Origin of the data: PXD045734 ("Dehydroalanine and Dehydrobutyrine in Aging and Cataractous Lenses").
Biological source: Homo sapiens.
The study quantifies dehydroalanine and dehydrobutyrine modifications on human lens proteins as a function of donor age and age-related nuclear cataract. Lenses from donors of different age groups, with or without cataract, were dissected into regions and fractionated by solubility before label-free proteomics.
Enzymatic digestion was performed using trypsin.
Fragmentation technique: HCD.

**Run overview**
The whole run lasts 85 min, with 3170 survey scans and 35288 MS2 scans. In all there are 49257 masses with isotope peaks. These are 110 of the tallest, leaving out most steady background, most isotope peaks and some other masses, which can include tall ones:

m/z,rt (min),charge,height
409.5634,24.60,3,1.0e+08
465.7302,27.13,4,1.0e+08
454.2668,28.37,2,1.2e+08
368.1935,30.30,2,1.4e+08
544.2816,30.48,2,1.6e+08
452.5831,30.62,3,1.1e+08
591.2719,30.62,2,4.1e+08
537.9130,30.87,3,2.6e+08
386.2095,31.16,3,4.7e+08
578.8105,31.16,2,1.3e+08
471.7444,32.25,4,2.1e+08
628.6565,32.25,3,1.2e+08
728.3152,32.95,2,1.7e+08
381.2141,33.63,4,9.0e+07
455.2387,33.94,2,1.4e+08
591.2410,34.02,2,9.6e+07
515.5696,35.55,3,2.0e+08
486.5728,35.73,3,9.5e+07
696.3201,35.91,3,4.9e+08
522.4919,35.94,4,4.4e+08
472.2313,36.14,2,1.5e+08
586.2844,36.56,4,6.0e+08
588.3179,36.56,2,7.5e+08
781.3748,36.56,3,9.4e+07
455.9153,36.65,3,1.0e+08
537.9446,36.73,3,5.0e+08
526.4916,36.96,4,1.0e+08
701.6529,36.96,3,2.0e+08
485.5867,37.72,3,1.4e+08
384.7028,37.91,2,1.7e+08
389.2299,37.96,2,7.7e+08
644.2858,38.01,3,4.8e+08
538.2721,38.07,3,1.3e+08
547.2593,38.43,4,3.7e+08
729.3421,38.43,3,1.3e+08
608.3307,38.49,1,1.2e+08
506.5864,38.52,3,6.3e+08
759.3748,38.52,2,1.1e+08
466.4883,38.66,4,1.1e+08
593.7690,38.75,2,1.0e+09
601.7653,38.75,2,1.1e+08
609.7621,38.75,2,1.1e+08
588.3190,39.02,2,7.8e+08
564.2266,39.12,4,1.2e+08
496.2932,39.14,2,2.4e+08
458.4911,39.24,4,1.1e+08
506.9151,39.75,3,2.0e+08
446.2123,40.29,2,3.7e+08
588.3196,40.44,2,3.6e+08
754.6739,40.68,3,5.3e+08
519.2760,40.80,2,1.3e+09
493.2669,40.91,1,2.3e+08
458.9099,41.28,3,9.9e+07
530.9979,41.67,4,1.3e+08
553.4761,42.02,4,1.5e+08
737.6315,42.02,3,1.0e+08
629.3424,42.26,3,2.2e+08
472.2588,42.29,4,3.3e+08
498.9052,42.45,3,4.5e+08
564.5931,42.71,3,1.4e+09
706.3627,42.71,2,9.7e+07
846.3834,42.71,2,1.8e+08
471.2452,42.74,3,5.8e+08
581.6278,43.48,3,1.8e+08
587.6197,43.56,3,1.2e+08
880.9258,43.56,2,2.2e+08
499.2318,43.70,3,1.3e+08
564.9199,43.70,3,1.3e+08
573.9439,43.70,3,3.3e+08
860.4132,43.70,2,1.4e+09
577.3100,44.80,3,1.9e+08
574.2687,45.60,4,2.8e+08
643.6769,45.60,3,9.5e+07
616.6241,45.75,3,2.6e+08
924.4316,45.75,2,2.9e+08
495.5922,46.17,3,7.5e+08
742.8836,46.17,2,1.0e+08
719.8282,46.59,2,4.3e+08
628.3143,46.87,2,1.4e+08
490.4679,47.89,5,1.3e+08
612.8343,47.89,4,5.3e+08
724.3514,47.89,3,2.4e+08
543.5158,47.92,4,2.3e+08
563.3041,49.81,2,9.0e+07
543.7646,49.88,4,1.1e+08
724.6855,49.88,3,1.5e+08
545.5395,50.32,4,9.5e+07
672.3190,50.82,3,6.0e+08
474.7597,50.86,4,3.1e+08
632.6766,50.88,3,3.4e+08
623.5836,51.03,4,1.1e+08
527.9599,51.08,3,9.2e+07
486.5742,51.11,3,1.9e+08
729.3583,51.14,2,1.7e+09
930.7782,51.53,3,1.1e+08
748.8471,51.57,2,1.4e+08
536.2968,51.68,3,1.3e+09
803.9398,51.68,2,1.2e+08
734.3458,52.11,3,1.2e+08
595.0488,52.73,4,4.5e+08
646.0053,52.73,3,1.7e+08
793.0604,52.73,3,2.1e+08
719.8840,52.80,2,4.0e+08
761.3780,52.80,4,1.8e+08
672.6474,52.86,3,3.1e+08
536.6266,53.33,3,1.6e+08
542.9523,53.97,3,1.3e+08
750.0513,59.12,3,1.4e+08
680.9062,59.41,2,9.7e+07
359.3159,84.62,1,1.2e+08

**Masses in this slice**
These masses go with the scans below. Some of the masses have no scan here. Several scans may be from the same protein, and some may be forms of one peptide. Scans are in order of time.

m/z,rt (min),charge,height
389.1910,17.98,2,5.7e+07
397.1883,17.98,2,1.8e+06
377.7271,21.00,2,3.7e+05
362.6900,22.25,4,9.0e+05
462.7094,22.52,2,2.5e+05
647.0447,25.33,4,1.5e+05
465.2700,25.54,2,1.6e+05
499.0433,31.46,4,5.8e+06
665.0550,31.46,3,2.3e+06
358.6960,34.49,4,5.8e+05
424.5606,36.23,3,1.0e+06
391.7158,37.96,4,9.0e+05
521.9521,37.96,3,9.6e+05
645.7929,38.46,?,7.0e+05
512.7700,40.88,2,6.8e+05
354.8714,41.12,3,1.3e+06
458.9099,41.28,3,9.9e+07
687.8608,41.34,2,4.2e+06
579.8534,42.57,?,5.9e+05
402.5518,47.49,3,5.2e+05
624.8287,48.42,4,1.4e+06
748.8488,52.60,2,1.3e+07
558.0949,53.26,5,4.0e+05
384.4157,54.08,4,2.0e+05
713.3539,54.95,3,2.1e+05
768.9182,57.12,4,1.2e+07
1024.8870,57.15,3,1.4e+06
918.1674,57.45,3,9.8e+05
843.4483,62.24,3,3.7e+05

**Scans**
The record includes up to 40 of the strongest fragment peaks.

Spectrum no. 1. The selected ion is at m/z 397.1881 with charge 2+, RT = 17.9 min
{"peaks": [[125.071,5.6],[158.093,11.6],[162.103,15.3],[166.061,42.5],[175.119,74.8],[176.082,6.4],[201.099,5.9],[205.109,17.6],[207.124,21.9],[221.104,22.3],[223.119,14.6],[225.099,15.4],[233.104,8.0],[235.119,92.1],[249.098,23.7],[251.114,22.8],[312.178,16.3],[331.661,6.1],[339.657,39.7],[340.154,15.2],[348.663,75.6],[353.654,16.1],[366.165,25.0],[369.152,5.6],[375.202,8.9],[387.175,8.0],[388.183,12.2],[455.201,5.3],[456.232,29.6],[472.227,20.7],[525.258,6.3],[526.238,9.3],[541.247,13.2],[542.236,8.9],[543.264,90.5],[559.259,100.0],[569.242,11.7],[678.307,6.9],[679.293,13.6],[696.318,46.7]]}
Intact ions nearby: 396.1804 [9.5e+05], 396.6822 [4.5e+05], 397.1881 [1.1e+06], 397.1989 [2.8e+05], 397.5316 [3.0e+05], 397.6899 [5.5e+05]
Fragment ions: -
Candidate sequences: unidentified

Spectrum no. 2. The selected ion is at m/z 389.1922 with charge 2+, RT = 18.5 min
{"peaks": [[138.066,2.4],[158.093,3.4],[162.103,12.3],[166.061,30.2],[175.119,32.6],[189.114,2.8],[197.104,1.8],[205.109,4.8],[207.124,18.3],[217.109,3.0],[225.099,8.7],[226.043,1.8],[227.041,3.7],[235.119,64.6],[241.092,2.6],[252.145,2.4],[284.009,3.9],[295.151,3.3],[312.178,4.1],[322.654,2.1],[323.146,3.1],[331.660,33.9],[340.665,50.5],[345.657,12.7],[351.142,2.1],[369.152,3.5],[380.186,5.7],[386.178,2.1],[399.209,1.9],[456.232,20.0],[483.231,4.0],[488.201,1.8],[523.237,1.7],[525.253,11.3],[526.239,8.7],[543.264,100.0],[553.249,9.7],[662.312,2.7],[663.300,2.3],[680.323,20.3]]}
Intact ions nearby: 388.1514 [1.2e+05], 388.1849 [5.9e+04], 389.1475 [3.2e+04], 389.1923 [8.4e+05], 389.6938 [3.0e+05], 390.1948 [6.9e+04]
Fragment ions: 158.093 (y1-NH3); 175.119 (y1); 197.104 (int(SH-CO)); 207.124 (a2); 217.109 (b2-H2O); 225.099 (int(SH)); 235.119 (b2); 295.151 (y2-NH3); 312.178 (y2); 331.660 (y6-H2O++); 340.665 (y6++); 369.152 (int(HGSS)); 380.186 (precursor-H2O++); 399.209 (y3); 525.253 (y5-H2O); 526.239 (y5-NH3); 543.264 (y5); 662.312 (y6-H2O); 663.300 (y6-NH3); 680.323 (y6)
Candidate sequences:
  PHGSSHR, 75%

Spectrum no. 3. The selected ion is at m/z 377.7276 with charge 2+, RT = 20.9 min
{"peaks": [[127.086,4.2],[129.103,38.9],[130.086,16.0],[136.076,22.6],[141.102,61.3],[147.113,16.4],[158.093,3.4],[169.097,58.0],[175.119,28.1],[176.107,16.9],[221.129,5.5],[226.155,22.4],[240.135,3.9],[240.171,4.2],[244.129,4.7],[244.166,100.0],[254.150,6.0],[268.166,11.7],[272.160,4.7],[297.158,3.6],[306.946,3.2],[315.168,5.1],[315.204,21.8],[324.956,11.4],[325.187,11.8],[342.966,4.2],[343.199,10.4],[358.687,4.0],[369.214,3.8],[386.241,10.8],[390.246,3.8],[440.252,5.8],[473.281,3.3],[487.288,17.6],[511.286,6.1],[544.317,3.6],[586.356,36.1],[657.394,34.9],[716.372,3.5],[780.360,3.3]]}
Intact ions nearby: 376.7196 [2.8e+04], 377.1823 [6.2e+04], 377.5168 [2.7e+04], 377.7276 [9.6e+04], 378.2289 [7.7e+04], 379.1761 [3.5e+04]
Fragment ions: 129.103 (y1-H2O); 130.086 (y1-NH3); 141.102 (a2); 147.113 (y1); 169.097 (b2); 226.155 (y2-H2O); 240.135 (int(AAP)); 240.171 (a3); 244.129 (int(TAA)); 244.166 (y2); 254.150 (int(AVT-H2O)); 268.166 (b3); 272.160 (int(AVT)); 315.204 (y3); 343.199 (int(AVTA)); 369.214 (b4); 386.241 (y4); 440.252 (b5); 487.288 (y5); 511.286 (b6); 586.356 (y6); 657.394 (y7)
Candidate sequences:
  PAVTAAPK, 99%

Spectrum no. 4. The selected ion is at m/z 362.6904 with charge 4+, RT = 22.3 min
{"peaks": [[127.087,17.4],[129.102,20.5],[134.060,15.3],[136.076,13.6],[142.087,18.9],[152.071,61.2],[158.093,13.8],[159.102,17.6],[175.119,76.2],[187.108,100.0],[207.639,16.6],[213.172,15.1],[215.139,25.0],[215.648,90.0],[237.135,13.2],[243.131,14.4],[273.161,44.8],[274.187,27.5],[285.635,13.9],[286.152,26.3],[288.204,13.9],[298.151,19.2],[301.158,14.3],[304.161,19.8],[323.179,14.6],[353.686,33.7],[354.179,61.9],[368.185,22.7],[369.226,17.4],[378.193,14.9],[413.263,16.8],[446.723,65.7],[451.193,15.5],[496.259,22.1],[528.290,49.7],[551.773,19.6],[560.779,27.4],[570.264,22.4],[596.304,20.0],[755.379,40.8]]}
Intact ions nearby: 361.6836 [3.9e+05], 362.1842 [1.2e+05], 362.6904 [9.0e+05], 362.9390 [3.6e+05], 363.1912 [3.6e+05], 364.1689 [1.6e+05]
Fragment ions: 158.093 (y1-NH3); 175.119 (y1); 187.108 (a2); 237.135 (int(VH)); 285.635 (y4++); 286.152 (y2-H2O); 298.151 (y7+++); 304.161 (y2); 378.193 (y6++); 446.723 (y7++); 496.259 (y8++); 551.773 (y9-H2O++); 560.779 (y9++); 570.264 (y4); 755.379 (y6)
Candidate sequences:
  DVIEVHGKHEER, 99%

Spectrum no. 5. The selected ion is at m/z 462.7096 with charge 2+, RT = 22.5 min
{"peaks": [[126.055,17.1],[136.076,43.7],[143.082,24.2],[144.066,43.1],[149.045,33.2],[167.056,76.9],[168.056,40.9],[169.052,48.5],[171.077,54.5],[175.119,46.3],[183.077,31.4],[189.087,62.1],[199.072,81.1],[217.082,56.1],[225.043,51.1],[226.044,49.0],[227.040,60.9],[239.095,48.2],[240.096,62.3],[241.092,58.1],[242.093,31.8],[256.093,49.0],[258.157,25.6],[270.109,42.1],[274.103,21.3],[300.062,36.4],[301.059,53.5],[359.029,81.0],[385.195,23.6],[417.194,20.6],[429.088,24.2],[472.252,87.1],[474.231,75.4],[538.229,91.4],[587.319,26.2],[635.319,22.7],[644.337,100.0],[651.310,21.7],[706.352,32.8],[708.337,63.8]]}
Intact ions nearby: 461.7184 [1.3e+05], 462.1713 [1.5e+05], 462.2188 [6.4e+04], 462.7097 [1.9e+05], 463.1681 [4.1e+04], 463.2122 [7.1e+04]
Fragment ions: 175.119 (y1); 189.087 (a2); 199.072 (b2-H2O); 217.082 (b2); 256.093 (b3-H2O); 258.157 (y2-CH4SO); 274.103 (b3); 474.231 (y4-CH4SO); 538.229 (y4); 587.319 (y5-CH4SO); 644.337 (y6-CH4SO); 651.310 (y5); 708.337 (y6)
Candidate sequences:
  DTGLSEM[Oxidation]R, 99%

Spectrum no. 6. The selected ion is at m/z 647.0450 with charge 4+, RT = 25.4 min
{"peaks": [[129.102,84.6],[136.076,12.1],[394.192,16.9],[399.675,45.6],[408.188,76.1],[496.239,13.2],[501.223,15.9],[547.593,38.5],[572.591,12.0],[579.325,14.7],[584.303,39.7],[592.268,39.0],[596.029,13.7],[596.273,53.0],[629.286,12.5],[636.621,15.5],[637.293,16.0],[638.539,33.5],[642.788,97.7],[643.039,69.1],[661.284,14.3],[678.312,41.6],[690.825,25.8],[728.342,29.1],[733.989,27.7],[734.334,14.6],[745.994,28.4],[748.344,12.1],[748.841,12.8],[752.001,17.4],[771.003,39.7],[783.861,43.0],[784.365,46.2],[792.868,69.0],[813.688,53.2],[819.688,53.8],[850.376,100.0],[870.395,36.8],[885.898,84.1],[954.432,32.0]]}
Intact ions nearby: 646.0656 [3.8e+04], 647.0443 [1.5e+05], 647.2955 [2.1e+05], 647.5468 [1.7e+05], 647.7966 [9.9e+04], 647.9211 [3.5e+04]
Fragment ions: 399.675 (y8-NH3++); 408.188 (y8++); 501.223 (y10++); 642.788 (b12++); 728.342 (y7); 783.861 (b15-H2O++); 784.365 (b15-H2O++ 13C); 792.868 (b15++); 850.376 (b16++); 885.898 (b17++)
Candidate sequences:
  HSGSHHSHTTSQGRSDASHGQSGSR, 50%

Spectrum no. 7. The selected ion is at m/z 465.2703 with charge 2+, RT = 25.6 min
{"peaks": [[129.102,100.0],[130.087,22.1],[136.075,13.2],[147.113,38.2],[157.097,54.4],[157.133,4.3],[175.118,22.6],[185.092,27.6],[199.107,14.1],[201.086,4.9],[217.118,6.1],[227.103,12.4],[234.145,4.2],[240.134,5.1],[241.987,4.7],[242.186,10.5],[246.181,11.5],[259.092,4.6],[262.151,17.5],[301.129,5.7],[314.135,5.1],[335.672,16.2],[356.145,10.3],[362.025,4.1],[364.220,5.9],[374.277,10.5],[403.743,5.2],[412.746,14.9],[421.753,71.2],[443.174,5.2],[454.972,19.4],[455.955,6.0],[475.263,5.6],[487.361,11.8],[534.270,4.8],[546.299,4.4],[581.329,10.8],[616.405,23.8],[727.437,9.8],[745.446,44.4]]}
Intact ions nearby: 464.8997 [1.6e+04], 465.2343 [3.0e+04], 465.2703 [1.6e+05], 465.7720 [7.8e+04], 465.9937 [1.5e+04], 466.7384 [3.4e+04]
Fragment ions: 129.102 (y1-H2O); 130.087 (y1-NH3); 147.113 (y1); 157.097 (a2); 185.092 (b2); 199.107 (int(PE-CO)); 227.103 (int(PE)); 242.186 (int(LK)); 246.181 (y2); 259.092 (int(EE)); 314.135 (b3); 356.145 (int(PEE)); 364.220 (y6-H2O++); 374.277 (y3); 412.746 (y7-H2O++); 421.753 (y7++); 443.174 (b4); 487.361 (y4); 616.405 (y5); 727.437 (y6-H2O); 745.446 (y6)
Candidate sequences:
  SPEELKVK, 99%

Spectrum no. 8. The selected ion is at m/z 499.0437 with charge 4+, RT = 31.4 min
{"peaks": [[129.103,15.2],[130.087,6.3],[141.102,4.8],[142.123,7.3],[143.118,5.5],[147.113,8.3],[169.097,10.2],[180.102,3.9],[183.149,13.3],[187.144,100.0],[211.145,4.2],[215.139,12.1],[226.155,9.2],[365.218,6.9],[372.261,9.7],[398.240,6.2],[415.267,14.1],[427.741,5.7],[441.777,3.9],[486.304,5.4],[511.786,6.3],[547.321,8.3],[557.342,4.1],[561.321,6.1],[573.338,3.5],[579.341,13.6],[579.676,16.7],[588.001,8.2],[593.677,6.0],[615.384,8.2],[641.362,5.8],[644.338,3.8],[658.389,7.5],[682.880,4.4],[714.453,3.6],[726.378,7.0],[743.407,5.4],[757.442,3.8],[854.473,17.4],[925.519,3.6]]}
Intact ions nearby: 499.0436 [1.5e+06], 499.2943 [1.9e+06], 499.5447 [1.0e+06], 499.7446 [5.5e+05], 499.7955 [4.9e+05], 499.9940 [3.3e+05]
Fragment ions: -
Candidate sequences: unknown

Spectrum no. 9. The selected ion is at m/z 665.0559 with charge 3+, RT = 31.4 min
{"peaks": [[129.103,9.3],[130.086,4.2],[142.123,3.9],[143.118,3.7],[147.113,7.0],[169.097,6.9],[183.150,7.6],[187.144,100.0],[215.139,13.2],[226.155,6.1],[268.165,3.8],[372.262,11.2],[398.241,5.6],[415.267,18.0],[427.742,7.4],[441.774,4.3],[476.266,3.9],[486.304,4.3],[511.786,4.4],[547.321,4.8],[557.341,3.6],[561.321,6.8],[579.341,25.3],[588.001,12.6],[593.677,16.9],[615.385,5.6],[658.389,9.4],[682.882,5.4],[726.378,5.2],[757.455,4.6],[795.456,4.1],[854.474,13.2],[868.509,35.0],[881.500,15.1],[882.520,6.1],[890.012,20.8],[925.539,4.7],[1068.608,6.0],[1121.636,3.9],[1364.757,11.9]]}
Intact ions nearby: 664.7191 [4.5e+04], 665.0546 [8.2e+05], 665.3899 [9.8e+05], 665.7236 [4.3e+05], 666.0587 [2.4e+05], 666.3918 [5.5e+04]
Fragment ions: 129.103 (y1-H2O); 130.086 (y1-NH3); 147.113 (y1); 169.097 (int(PA)); 187.144 (a2); 215.139 (b2); 226.155 (int(KP)); 268.165 (int(PAV)); 398.241 (y3-NH3); 415.267 (y3); 486.304 (y4); 557.341 (y5); 593.677 (y16+++); 658.389 (y6); 726.378 (int(PITREE)); 757.455 (y7); 881.500 (y16-NH3++); 890.012 (y16++); 925.539 (y9); 1068.608 (b9)
Candidate sequences:
  TIPITREEKPAVTAAPK[Carbamyl]K, 40%

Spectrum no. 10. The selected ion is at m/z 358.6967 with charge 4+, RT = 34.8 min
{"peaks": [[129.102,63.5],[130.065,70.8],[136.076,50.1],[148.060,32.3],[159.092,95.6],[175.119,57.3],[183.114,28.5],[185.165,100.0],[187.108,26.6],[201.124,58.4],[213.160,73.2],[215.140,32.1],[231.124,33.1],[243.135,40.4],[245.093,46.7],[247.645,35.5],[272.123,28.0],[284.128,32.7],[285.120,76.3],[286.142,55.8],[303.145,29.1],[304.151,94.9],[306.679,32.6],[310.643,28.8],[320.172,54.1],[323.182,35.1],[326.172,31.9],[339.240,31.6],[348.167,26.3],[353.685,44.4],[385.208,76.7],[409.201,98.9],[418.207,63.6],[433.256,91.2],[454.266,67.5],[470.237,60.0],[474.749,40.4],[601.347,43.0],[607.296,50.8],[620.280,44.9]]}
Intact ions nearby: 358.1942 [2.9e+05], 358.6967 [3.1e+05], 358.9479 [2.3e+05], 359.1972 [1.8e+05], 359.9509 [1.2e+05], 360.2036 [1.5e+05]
Fragment ions: 148.060 (y1); 185.165 (a2); 213.160 (b2); 272.123 (int(GDV)); 285.120 (y2); 286.142 (int(LGD)); 304.151 (y5++); 323.182 (int(HGK)); 353.685 (y6++); 385.208 (b4); 409.201 (y7-H2O++); 418.207 (y7++); 470.237 (y4); 474.749 (y8++); 607.296 (y5)
Candidate sequences:
  VLGDVIEVHGKHE, 99%

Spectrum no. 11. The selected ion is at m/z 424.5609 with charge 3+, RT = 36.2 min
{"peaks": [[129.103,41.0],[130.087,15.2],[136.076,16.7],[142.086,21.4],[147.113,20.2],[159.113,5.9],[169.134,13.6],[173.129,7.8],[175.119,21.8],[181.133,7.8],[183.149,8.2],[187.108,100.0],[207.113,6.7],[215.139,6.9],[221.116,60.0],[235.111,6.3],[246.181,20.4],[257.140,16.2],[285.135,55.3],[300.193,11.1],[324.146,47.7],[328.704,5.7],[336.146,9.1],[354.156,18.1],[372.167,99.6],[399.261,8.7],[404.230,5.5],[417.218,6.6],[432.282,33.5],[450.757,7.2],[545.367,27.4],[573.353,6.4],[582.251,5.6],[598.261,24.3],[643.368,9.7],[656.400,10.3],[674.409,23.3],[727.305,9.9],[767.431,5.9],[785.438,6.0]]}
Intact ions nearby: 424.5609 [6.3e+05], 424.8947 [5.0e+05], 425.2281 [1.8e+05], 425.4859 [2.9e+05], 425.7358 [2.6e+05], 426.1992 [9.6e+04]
Fragment ions: 129.103 (y1-H2O); 130.087 (y1-NH3); 147.113 (y1); 235.111 (b4++); 246.181 (y2); 257.140 (a2); 285.135 (b2); 300.193 (int(LK[Carboxymethyl])); 328.704 (y5-H2O++); 354.156 (b3-H2O); 372.167 (b3); 399.261 (int(LK[Carboxymethyl]V)); 432.282 (y3); 450.757 (y7++); 545.367 (y4); 598.261 (b5); 656.400 (y5-H2O); 674.409 (y5); 727.305 (b6); 785.438 (y6-H2O)
Candidate sequences:
  HFSPEELK[Carboxymethyl]VK, 75%

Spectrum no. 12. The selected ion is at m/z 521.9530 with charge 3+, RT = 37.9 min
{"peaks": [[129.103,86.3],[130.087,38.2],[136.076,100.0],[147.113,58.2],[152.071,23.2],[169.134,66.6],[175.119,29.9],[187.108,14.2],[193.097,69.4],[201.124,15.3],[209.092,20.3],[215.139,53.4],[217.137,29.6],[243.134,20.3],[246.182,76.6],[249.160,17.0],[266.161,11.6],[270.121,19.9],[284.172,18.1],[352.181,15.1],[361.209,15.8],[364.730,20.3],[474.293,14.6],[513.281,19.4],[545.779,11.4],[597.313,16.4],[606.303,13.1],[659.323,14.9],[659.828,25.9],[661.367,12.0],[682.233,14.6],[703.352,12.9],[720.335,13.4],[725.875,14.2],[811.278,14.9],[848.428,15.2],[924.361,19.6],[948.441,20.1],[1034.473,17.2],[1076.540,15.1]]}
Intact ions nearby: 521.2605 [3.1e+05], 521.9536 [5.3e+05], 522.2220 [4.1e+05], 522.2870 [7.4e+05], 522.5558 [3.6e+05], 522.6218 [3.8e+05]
Fragment ions: 129.103 (y1-H2O); 130.087 (y1-NH3); 147.113 (y1); 215.139 (a2); 243.134 (b2); 246.182 (y2); 361.209 (y3); 474.293 (y4); 545.779 (b9++); 597.313 (y10++); 725.875 (y12++)
Candidate sequences:
  LEKDRFSVN[Deamidated]LDVK, 95%

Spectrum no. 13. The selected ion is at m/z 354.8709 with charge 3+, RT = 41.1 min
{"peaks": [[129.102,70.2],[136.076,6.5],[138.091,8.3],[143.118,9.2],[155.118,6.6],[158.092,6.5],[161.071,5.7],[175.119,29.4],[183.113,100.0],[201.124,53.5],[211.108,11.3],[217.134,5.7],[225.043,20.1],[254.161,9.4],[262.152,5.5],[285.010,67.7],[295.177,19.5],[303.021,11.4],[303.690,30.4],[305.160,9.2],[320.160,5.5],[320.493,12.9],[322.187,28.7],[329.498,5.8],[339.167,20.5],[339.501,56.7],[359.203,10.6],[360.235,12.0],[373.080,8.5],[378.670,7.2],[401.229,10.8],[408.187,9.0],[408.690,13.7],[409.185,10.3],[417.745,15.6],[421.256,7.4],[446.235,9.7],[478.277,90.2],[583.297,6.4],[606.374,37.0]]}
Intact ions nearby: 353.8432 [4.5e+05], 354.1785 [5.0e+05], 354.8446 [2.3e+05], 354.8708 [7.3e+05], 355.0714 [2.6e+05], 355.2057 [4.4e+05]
Fragment ions: 158.092 (y1-NH3); 175.119 (y1); 201.124 (a2); 211.108 (b2-H2O); 295.177 (y5-NH3++); 303.690 (y5++); 305.160 (y2-NH3); 322.187 (y2); 360.235 (y6++); 417.745 (y7++); 421.256 (y3); 478.277 (y4); 606.374 (y5)
Candidate sequences:
  EVDIKGVFR, 99%

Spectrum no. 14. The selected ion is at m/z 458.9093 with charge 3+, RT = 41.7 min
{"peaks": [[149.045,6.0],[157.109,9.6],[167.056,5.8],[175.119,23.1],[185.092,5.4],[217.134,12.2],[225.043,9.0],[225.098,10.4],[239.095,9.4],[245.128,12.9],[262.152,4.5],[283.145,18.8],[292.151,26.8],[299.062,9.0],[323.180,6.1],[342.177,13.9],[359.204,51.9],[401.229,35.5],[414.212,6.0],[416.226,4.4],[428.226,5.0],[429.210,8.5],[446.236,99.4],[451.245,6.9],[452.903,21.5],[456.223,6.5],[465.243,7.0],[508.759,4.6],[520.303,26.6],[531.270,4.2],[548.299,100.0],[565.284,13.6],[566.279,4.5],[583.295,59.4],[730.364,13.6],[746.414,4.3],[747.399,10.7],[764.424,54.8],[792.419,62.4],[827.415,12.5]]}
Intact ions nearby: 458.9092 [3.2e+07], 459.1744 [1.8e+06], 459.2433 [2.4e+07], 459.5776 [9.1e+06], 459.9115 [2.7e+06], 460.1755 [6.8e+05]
Fragment ions: 157.109 (y1-H2O); 175.119 (y1); 185.092 (int(SP)); 225.098 (int(HS)); 245.128 (y2-NH3); 262.152 (y2); 283.145 (y5-H2O++); 292.151 (y5++); 323.180 (b5++); 342.177 (y3-NH3); 359.204 (y3); 401.229 (b3); 414.212 (y7++); 428.226 (y4-H2O); 429.210 (y4-NH3); 446.236 (y4); 452.903 (precursor-H2O+++); 465.243 (b7++); 508.759 (b8++); 520.303 (a4); 531.270 (b4-NH3); 548.299 (b4); 565.284 (y5-H2O); 583.295 (y5); 730.364 (y6); 764.424 (a6); 792.419 (b6); 827.415 (y7)
Candidate sequences:
  RPFFPFHSPSR, 99%

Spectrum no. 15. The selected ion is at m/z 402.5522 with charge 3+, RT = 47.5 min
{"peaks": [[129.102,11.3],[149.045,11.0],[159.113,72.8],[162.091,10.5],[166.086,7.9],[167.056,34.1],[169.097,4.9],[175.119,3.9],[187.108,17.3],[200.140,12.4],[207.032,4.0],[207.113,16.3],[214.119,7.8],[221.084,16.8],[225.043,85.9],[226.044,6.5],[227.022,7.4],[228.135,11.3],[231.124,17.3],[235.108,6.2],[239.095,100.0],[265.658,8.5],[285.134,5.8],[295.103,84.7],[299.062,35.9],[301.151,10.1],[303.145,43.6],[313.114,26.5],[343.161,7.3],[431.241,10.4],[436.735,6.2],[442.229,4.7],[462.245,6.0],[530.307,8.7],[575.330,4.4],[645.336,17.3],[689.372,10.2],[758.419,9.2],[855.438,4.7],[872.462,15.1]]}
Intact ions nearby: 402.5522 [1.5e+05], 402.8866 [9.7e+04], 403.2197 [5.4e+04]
Fragment ions: 166.086 (y1); 207.113 (a2); 235.108 (b2); 265.658 (y4++); 285.134 (y2-H2O); 303.145 (y2); 431.241 (y3); 436.735 (y7++); 530.307 (y4); 645.336 (y5); 758.419 (y6); 855.438 (y7-NH3); 872.462 (y7)
Candidate sequences:
  FSVNLDVKHF, 99%

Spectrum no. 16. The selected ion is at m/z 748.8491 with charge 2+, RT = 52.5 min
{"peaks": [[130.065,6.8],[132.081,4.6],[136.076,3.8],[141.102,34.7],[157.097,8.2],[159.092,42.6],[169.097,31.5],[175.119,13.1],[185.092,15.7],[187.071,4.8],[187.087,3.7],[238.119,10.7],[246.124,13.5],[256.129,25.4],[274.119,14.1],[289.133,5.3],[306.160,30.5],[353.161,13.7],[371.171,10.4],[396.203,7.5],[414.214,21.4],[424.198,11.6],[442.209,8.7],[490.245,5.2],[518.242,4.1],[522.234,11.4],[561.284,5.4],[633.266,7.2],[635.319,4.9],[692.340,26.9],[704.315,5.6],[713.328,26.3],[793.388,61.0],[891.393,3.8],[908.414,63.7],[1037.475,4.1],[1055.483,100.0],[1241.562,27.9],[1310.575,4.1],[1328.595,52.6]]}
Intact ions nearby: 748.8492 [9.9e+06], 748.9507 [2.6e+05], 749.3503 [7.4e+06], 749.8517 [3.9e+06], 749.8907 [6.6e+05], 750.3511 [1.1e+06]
Fragment ions: 141.102 (a2); 157.097 (int(PS-CO)); 159.092 (W immonium); 169.097 (b2); 175.119 (y1); 185.092 (int(PS)); 238.119 (b3-H2O); 246.124 (int(SW-CO)); 256.129 (b3); 274.119 (int(SW)); 289.133 (y2-NH3); 306.160 (y2); 353.161 (int(PSW-H2O)); 371.171 (int(PSW)); 414.214 (a4); 424.198 (b4-H2O); 442.209 (b4); 518.242 (int(PSWF)); 522.234 (y4); 633.266 (int(PSWFD)); 635.319 (y5); 692.340 (y6); 713.328 (y12++); 793.388 (y7); 891.393 (y8-NH3); 908.414 (y8); 1037.475 (y9-H2O); 1055.483 (y9); 1241.562 (y10); 1310.575 (y11-H2O); 1328.595 (y11)
Candidate sequences:
  APSWFDTGLSEMR, 99%

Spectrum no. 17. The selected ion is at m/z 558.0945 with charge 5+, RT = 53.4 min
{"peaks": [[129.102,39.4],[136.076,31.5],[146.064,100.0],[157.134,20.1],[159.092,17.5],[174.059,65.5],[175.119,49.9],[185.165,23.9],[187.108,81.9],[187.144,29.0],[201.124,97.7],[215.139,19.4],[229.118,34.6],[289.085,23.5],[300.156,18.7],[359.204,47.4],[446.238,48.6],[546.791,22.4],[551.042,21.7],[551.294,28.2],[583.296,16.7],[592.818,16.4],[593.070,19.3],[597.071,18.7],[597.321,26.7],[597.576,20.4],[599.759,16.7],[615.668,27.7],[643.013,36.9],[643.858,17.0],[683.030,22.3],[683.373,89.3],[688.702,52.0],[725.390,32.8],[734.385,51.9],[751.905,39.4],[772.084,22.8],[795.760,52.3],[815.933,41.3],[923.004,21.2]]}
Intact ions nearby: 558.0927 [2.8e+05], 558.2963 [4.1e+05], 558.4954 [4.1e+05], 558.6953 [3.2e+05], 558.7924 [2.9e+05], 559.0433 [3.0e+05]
Compared with scan 14, the neutral mass is about 1411.73 Da heavier. Shared peaks include scan 14's y1, y3, y4 and y5.
Fragment ions: 146.064 (a1); 159.092 (W immonium); 174.059 (b1); 175.119 (y1); 289.085 (b2); 300.156 (int(DIA)); 359.204 (y3); 446.238 (y4); 583.296 (y5); 643.013 (y15+++); 688.702 (y16+++); 734.385 (y17+++); 772.084 (y18+++); 795.760 (y19+++)
Candidate sequences:
  [Acetyl]-MDIAIHHPWIRRPFFPFHSPSR, 99%

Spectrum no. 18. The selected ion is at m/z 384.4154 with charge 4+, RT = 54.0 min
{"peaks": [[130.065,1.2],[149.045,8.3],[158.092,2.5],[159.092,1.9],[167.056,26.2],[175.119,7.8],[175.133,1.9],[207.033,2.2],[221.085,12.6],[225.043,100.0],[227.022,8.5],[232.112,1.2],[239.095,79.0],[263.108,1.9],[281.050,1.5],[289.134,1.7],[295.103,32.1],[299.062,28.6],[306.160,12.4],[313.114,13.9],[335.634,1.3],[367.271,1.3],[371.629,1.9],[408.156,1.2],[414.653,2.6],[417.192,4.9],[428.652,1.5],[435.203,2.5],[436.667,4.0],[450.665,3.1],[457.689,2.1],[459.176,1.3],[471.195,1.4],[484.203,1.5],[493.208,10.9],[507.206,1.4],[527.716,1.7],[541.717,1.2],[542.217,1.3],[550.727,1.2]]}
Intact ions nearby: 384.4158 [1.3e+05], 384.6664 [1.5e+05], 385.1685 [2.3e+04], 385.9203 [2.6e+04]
Fragment ions: 158.092 (y1-NH3); 159.092 (W immonium); 175.119 (y1); 289.134 (y2-NH3); 306.160 (y2); 417.192 (y3-H2O); 435.203 (y3)
Candidate sequences:
  APSWFDTGLSEMR plus a calcium ion in place of two protons (+37.947 Da), site not determined, 40%

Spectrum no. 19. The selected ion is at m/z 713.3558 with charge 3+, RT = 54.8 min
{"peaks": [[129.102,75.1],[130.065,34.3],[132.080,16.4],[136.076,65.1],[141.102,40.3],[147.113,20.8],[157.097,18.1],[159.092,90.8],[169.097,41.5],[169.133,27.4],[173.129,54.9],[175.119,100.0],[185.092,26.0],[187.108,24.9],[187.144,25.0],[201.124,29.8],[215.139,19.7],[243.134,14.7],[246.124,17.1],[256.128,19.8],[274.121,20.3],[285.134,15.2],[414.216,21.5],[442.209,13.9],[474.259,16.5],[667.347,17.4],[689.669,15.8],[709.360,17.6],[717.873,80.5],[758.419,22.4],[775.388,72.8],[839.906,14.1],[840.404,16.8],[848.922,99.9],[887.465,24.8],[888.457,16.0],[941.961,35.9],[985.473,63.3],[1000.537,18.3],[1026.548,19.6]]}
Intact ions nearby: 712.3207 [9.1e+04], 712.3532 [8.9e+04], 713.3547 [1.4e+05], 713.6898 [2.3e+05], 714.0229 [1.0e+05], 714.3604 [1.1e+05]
Compared with scan 16, the neutral mass is about 641.36 Da heavier. Recurring here: that scan's b2, b3, b4 and y1.
Fragment ions: 141.102 (a2); 157.097 (int(PS-CO)); 159.092 (W immonium); 169.097 (b2); 173.129 (int(LS-CO)); 175.119 (y1); 185.092 (int(PS)); 201.124 (int(LS)); 215.139 (int(LE-CO)); 243.134 (int(LE)); 246.124 (int(SW-CO)); 256.128 (b3); 274.121 (int(SW)); 414.216 (a4); 442.209 (b4); 474.259 (y7++); 667.347 (y11++); 689.669 (y17+++); 709.360 (y12-NH3++); 717.873 (y12++); 775.388 (y13++); 840.404 (y14-NH3++); 848.922 (y14++); 941.961 (y15++); 985.473 (y16++)
Candidate sequences:
  APSWFDTGLSEMRLEKDR, 90%

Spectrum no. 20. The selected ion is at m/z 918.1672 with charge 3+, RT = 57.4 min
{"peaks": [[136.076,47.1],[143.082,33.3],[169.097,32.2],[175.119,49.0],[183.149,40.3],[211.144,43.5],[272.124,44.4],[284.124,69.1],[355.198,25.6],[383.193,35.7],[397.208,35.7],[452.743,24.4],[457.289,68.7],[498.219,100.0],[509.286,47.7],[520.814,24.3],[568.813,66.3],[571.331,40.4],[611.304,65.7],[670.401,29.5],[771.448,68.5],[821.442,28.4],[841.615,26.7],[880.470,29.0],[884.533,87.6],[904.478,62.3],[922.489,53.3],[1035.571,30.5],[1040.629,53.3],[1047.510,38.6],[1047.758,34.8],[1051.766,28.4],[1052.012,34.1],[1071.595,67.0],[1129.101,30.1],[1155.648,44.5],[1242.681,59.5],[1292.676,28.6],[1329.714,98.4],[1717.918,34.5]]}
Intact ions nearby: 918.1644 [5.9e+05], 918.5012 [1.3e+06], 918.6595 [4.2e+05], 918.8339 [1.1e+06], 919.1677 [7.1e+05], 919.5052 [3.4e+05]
Fragment ions: 169.097 (int(PA)); 183.149 (a2); 211.144 (b2); 272.124 (int(DGV)); 284.124 (int(PAD)); 383.193 (int(PADV)); 397.208 (b4); 457.289 (y4); 498.219 (int(PADVD)); 520.814 (y10++); 571.331 (y5); 611.304 (b6); 670.401 (y6); 771.448 (y7); 821.442 (b8); 880.470 (y26+++); 884.533 (y8); 904.478 (b9-H2O); 922.489 (b9); 1035.571 (b10); 1040.629 (y10); 1071.595 (y21++); 1129.101 (y22++); 1155.648 (y11); 1242.681 (y12); 1292.676 (b13-H2O); 1329.714 (y13); 1717.918 (y17)
Candidate sequences:
  IPADVDPLTITSSLSSDGVLTVNGPRK, 95%

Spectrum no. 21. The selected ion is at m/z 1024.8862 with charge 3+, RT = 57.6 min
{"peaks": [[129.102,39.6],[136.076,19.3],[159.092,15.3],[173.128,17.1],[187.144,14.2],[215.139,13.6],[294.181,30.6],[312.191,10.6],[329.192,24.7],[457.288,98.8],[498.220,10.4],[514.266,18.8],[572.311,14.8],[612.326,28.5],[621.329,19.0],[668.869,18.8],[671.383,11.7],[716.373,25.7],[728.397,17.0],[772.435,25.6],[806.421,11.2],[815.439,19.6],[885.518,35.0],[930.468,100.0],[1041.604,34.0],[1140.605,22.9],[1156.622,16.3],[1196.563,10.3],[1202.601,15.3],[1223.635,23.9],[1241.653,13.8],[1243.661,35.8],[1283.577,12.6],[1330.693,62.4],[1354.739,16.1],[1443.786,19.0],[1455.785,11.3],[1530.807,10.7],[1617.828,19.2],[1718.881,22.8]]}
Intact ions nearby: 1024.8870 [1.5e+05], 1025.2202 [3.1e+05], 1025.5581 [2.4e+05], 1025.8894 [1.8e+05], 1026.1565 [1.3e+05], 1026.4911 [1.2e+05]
Fragment ions: 129.102 (y1-H2O); 136.076 (Y immonium); 187.144 (int(LT-CO)); 215.139 (int(LT)); 294.181 (int(PLT-H2O)); 312.191 (int(PLT)); 457.288 (y4); 498.220 (int(PADVD)); 514.266 (b9++); 572.311 (y5); 612.326 (b11-H2O++); 621.329 (b11++); 668.869 (b12-H2O++); 671.383 (y6); 716.373 (b6); 728.397 (b13++); 772.435 (y7); 806.421 (b15-H2O++); 815.439 (b7); 885.518 (y8); 930.468 (b8); 1041.604 (y10); 1140.605 (b10); 1156.622 (y11); 1223.635 (b11-H2O); 1241.653 (b11); 1243.661 (y12); 1330.693 (y13); 1354.739 (b12); 1443.786 (y14); 1455.785 (b13); 1530.807 (y15); 1617.828 (y16); 1718.881 (y17)
Candidate sequences:
  YRIPADVDPLTITSSLSSDGVLTVN[Deamidated]GPRK, 98%

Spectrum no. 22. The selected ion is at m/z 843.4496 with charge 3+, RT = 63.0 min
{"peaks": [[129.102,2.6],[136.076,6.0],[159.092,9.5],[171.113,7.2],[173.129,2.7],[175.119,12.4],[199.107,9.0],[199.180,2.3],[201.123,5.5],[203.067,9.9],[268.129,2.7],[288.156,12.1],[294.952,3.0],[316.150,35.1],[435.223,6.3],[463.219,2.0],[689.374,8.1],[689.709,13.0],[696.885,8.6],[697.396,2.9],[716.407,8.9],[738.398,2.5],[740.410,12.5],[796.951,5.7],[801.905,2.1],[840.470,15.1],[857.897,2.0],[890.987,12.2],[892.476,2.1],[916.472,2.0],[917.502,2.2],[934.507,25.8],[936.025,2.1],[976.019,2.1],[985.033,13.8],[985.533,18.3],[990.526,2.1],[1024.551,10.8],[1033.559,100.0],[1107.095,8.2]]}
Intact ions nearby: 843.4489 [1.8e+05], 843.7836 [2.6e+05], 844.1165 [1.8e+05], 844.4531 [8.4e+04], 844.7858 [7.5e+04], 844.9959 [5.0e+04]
Fragment ions: 136.076 (Y immonium); 171.113 (int(PT-CO)); 173.129 (int(SL-CO)); 175.119 (y1); 199.107 (int(PT)); 201.123 (int(SL)); 203.067 (b2); 288.156 (a3); 316.150 (b3); 435.223 (a4); 463.219 (b4); 716.407 (y6); 738.398 (y19+++); 740.410 (y12++); 796.951 (y13++); 840.470 (y14++); 890.987 (y15++); 934.507 (y16++); 976.019 (y17-H2O++); 985.033 (y17++); 985.533 (y17++ 13C); 1024.551 (y18-H2O++); 1033.559 (y18++); 1107.095 (y19++)
Candidate sequences:
  SDLFPTSTSLSPFYLRPPSFLR, 99%

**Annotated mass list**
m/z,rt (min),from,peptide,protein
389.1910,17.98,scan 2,PHGSSHR (uncertain),-
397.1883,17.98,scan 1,unassigned,-
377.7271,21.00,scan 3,PAVTAAPK,CRYAB
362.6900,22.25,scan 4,DVIEVHGKHEER,CRYAB
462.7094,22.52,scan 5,DTGLSEM[Oxidation]R,CRYAB
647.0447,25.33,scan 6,HSGSHHSHTTSQGRSDASHGQSGSR (only a guess),"FLG, if the peptide is right"
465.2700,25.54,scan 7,SPEELKVK,CRYAB
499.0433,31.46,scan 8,unassigned,-
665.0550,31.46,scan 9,TIPITREEKPAVTAAPK[Carbamyl]K (only a guess),"CRYAB, if the peptide is right"
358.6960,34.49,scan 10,VLGDVIEVHGKHE,CRYAB
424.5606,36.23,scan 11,HFSPEELK[Carboxymethyl]VK (uncertain),"CRYAB, if the peptide is right"
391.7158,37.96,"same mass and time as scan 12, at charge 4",LEKDRFSVN[Deamidated]LDVK,CRYAB
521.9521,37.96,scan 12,LEKDRFSVN[Deamidated]LDVK,CRYAB
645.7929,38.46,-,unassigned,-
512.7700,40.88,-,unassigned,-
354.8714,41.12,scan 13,EVDIKGVFR,SORD
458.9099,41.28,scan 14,RPFFPFHSPSR,CRYAB
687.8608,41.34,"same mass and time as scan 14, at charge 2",RPFFPFHSPSR,CRYAB
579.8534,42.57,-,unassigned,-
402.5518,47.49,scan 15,FSVNLDVKHF,CRYAB
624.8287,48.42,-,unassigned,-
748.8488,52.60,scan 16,APSWFDTGLSEMR,CRYAB
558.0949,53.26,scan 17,[Acetyl]-MDIAIHHPWIRRPFFPFHSPSR,CRYAB
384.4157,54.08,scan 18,APSWFDTGLSEMR + a calcium ion in place of two protons (+37.947 Da) (site open) (only a guess),"CRYAB, if the peptide is right"
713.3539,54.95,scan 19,APSWFDTGLSEMRLEKDR,CRYAB
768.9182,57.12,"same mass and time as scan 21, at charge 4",YRIPADVDPLTITSSLSSDGVLTVN[Deamidated]GPRK,CRYAB
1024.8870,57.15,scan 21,YRIPADVDPLTITSSLSSDGVLTVN[Deamidated]GPRK,CRYAB
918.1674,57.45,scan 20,IPADVDPLTITSSLSSDGVLTVNGPRK,CRYAB
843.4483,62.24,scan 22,SDLFPTSTSLSPFYLRPPSFLR,CRYAB

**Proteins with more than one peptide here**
- Scans 3, 4, 5, 7, 10, 12, 14, 15, 16, 17, 19, 20, 21 and 22: 14 peptides of Alpha-crystallin B chain (CRYAB, P02511). These scans cover residues 1-22, 35-107, 122-150 and 167-174 of its 175 residues. Scans 9, 11 and 18 may belong here too.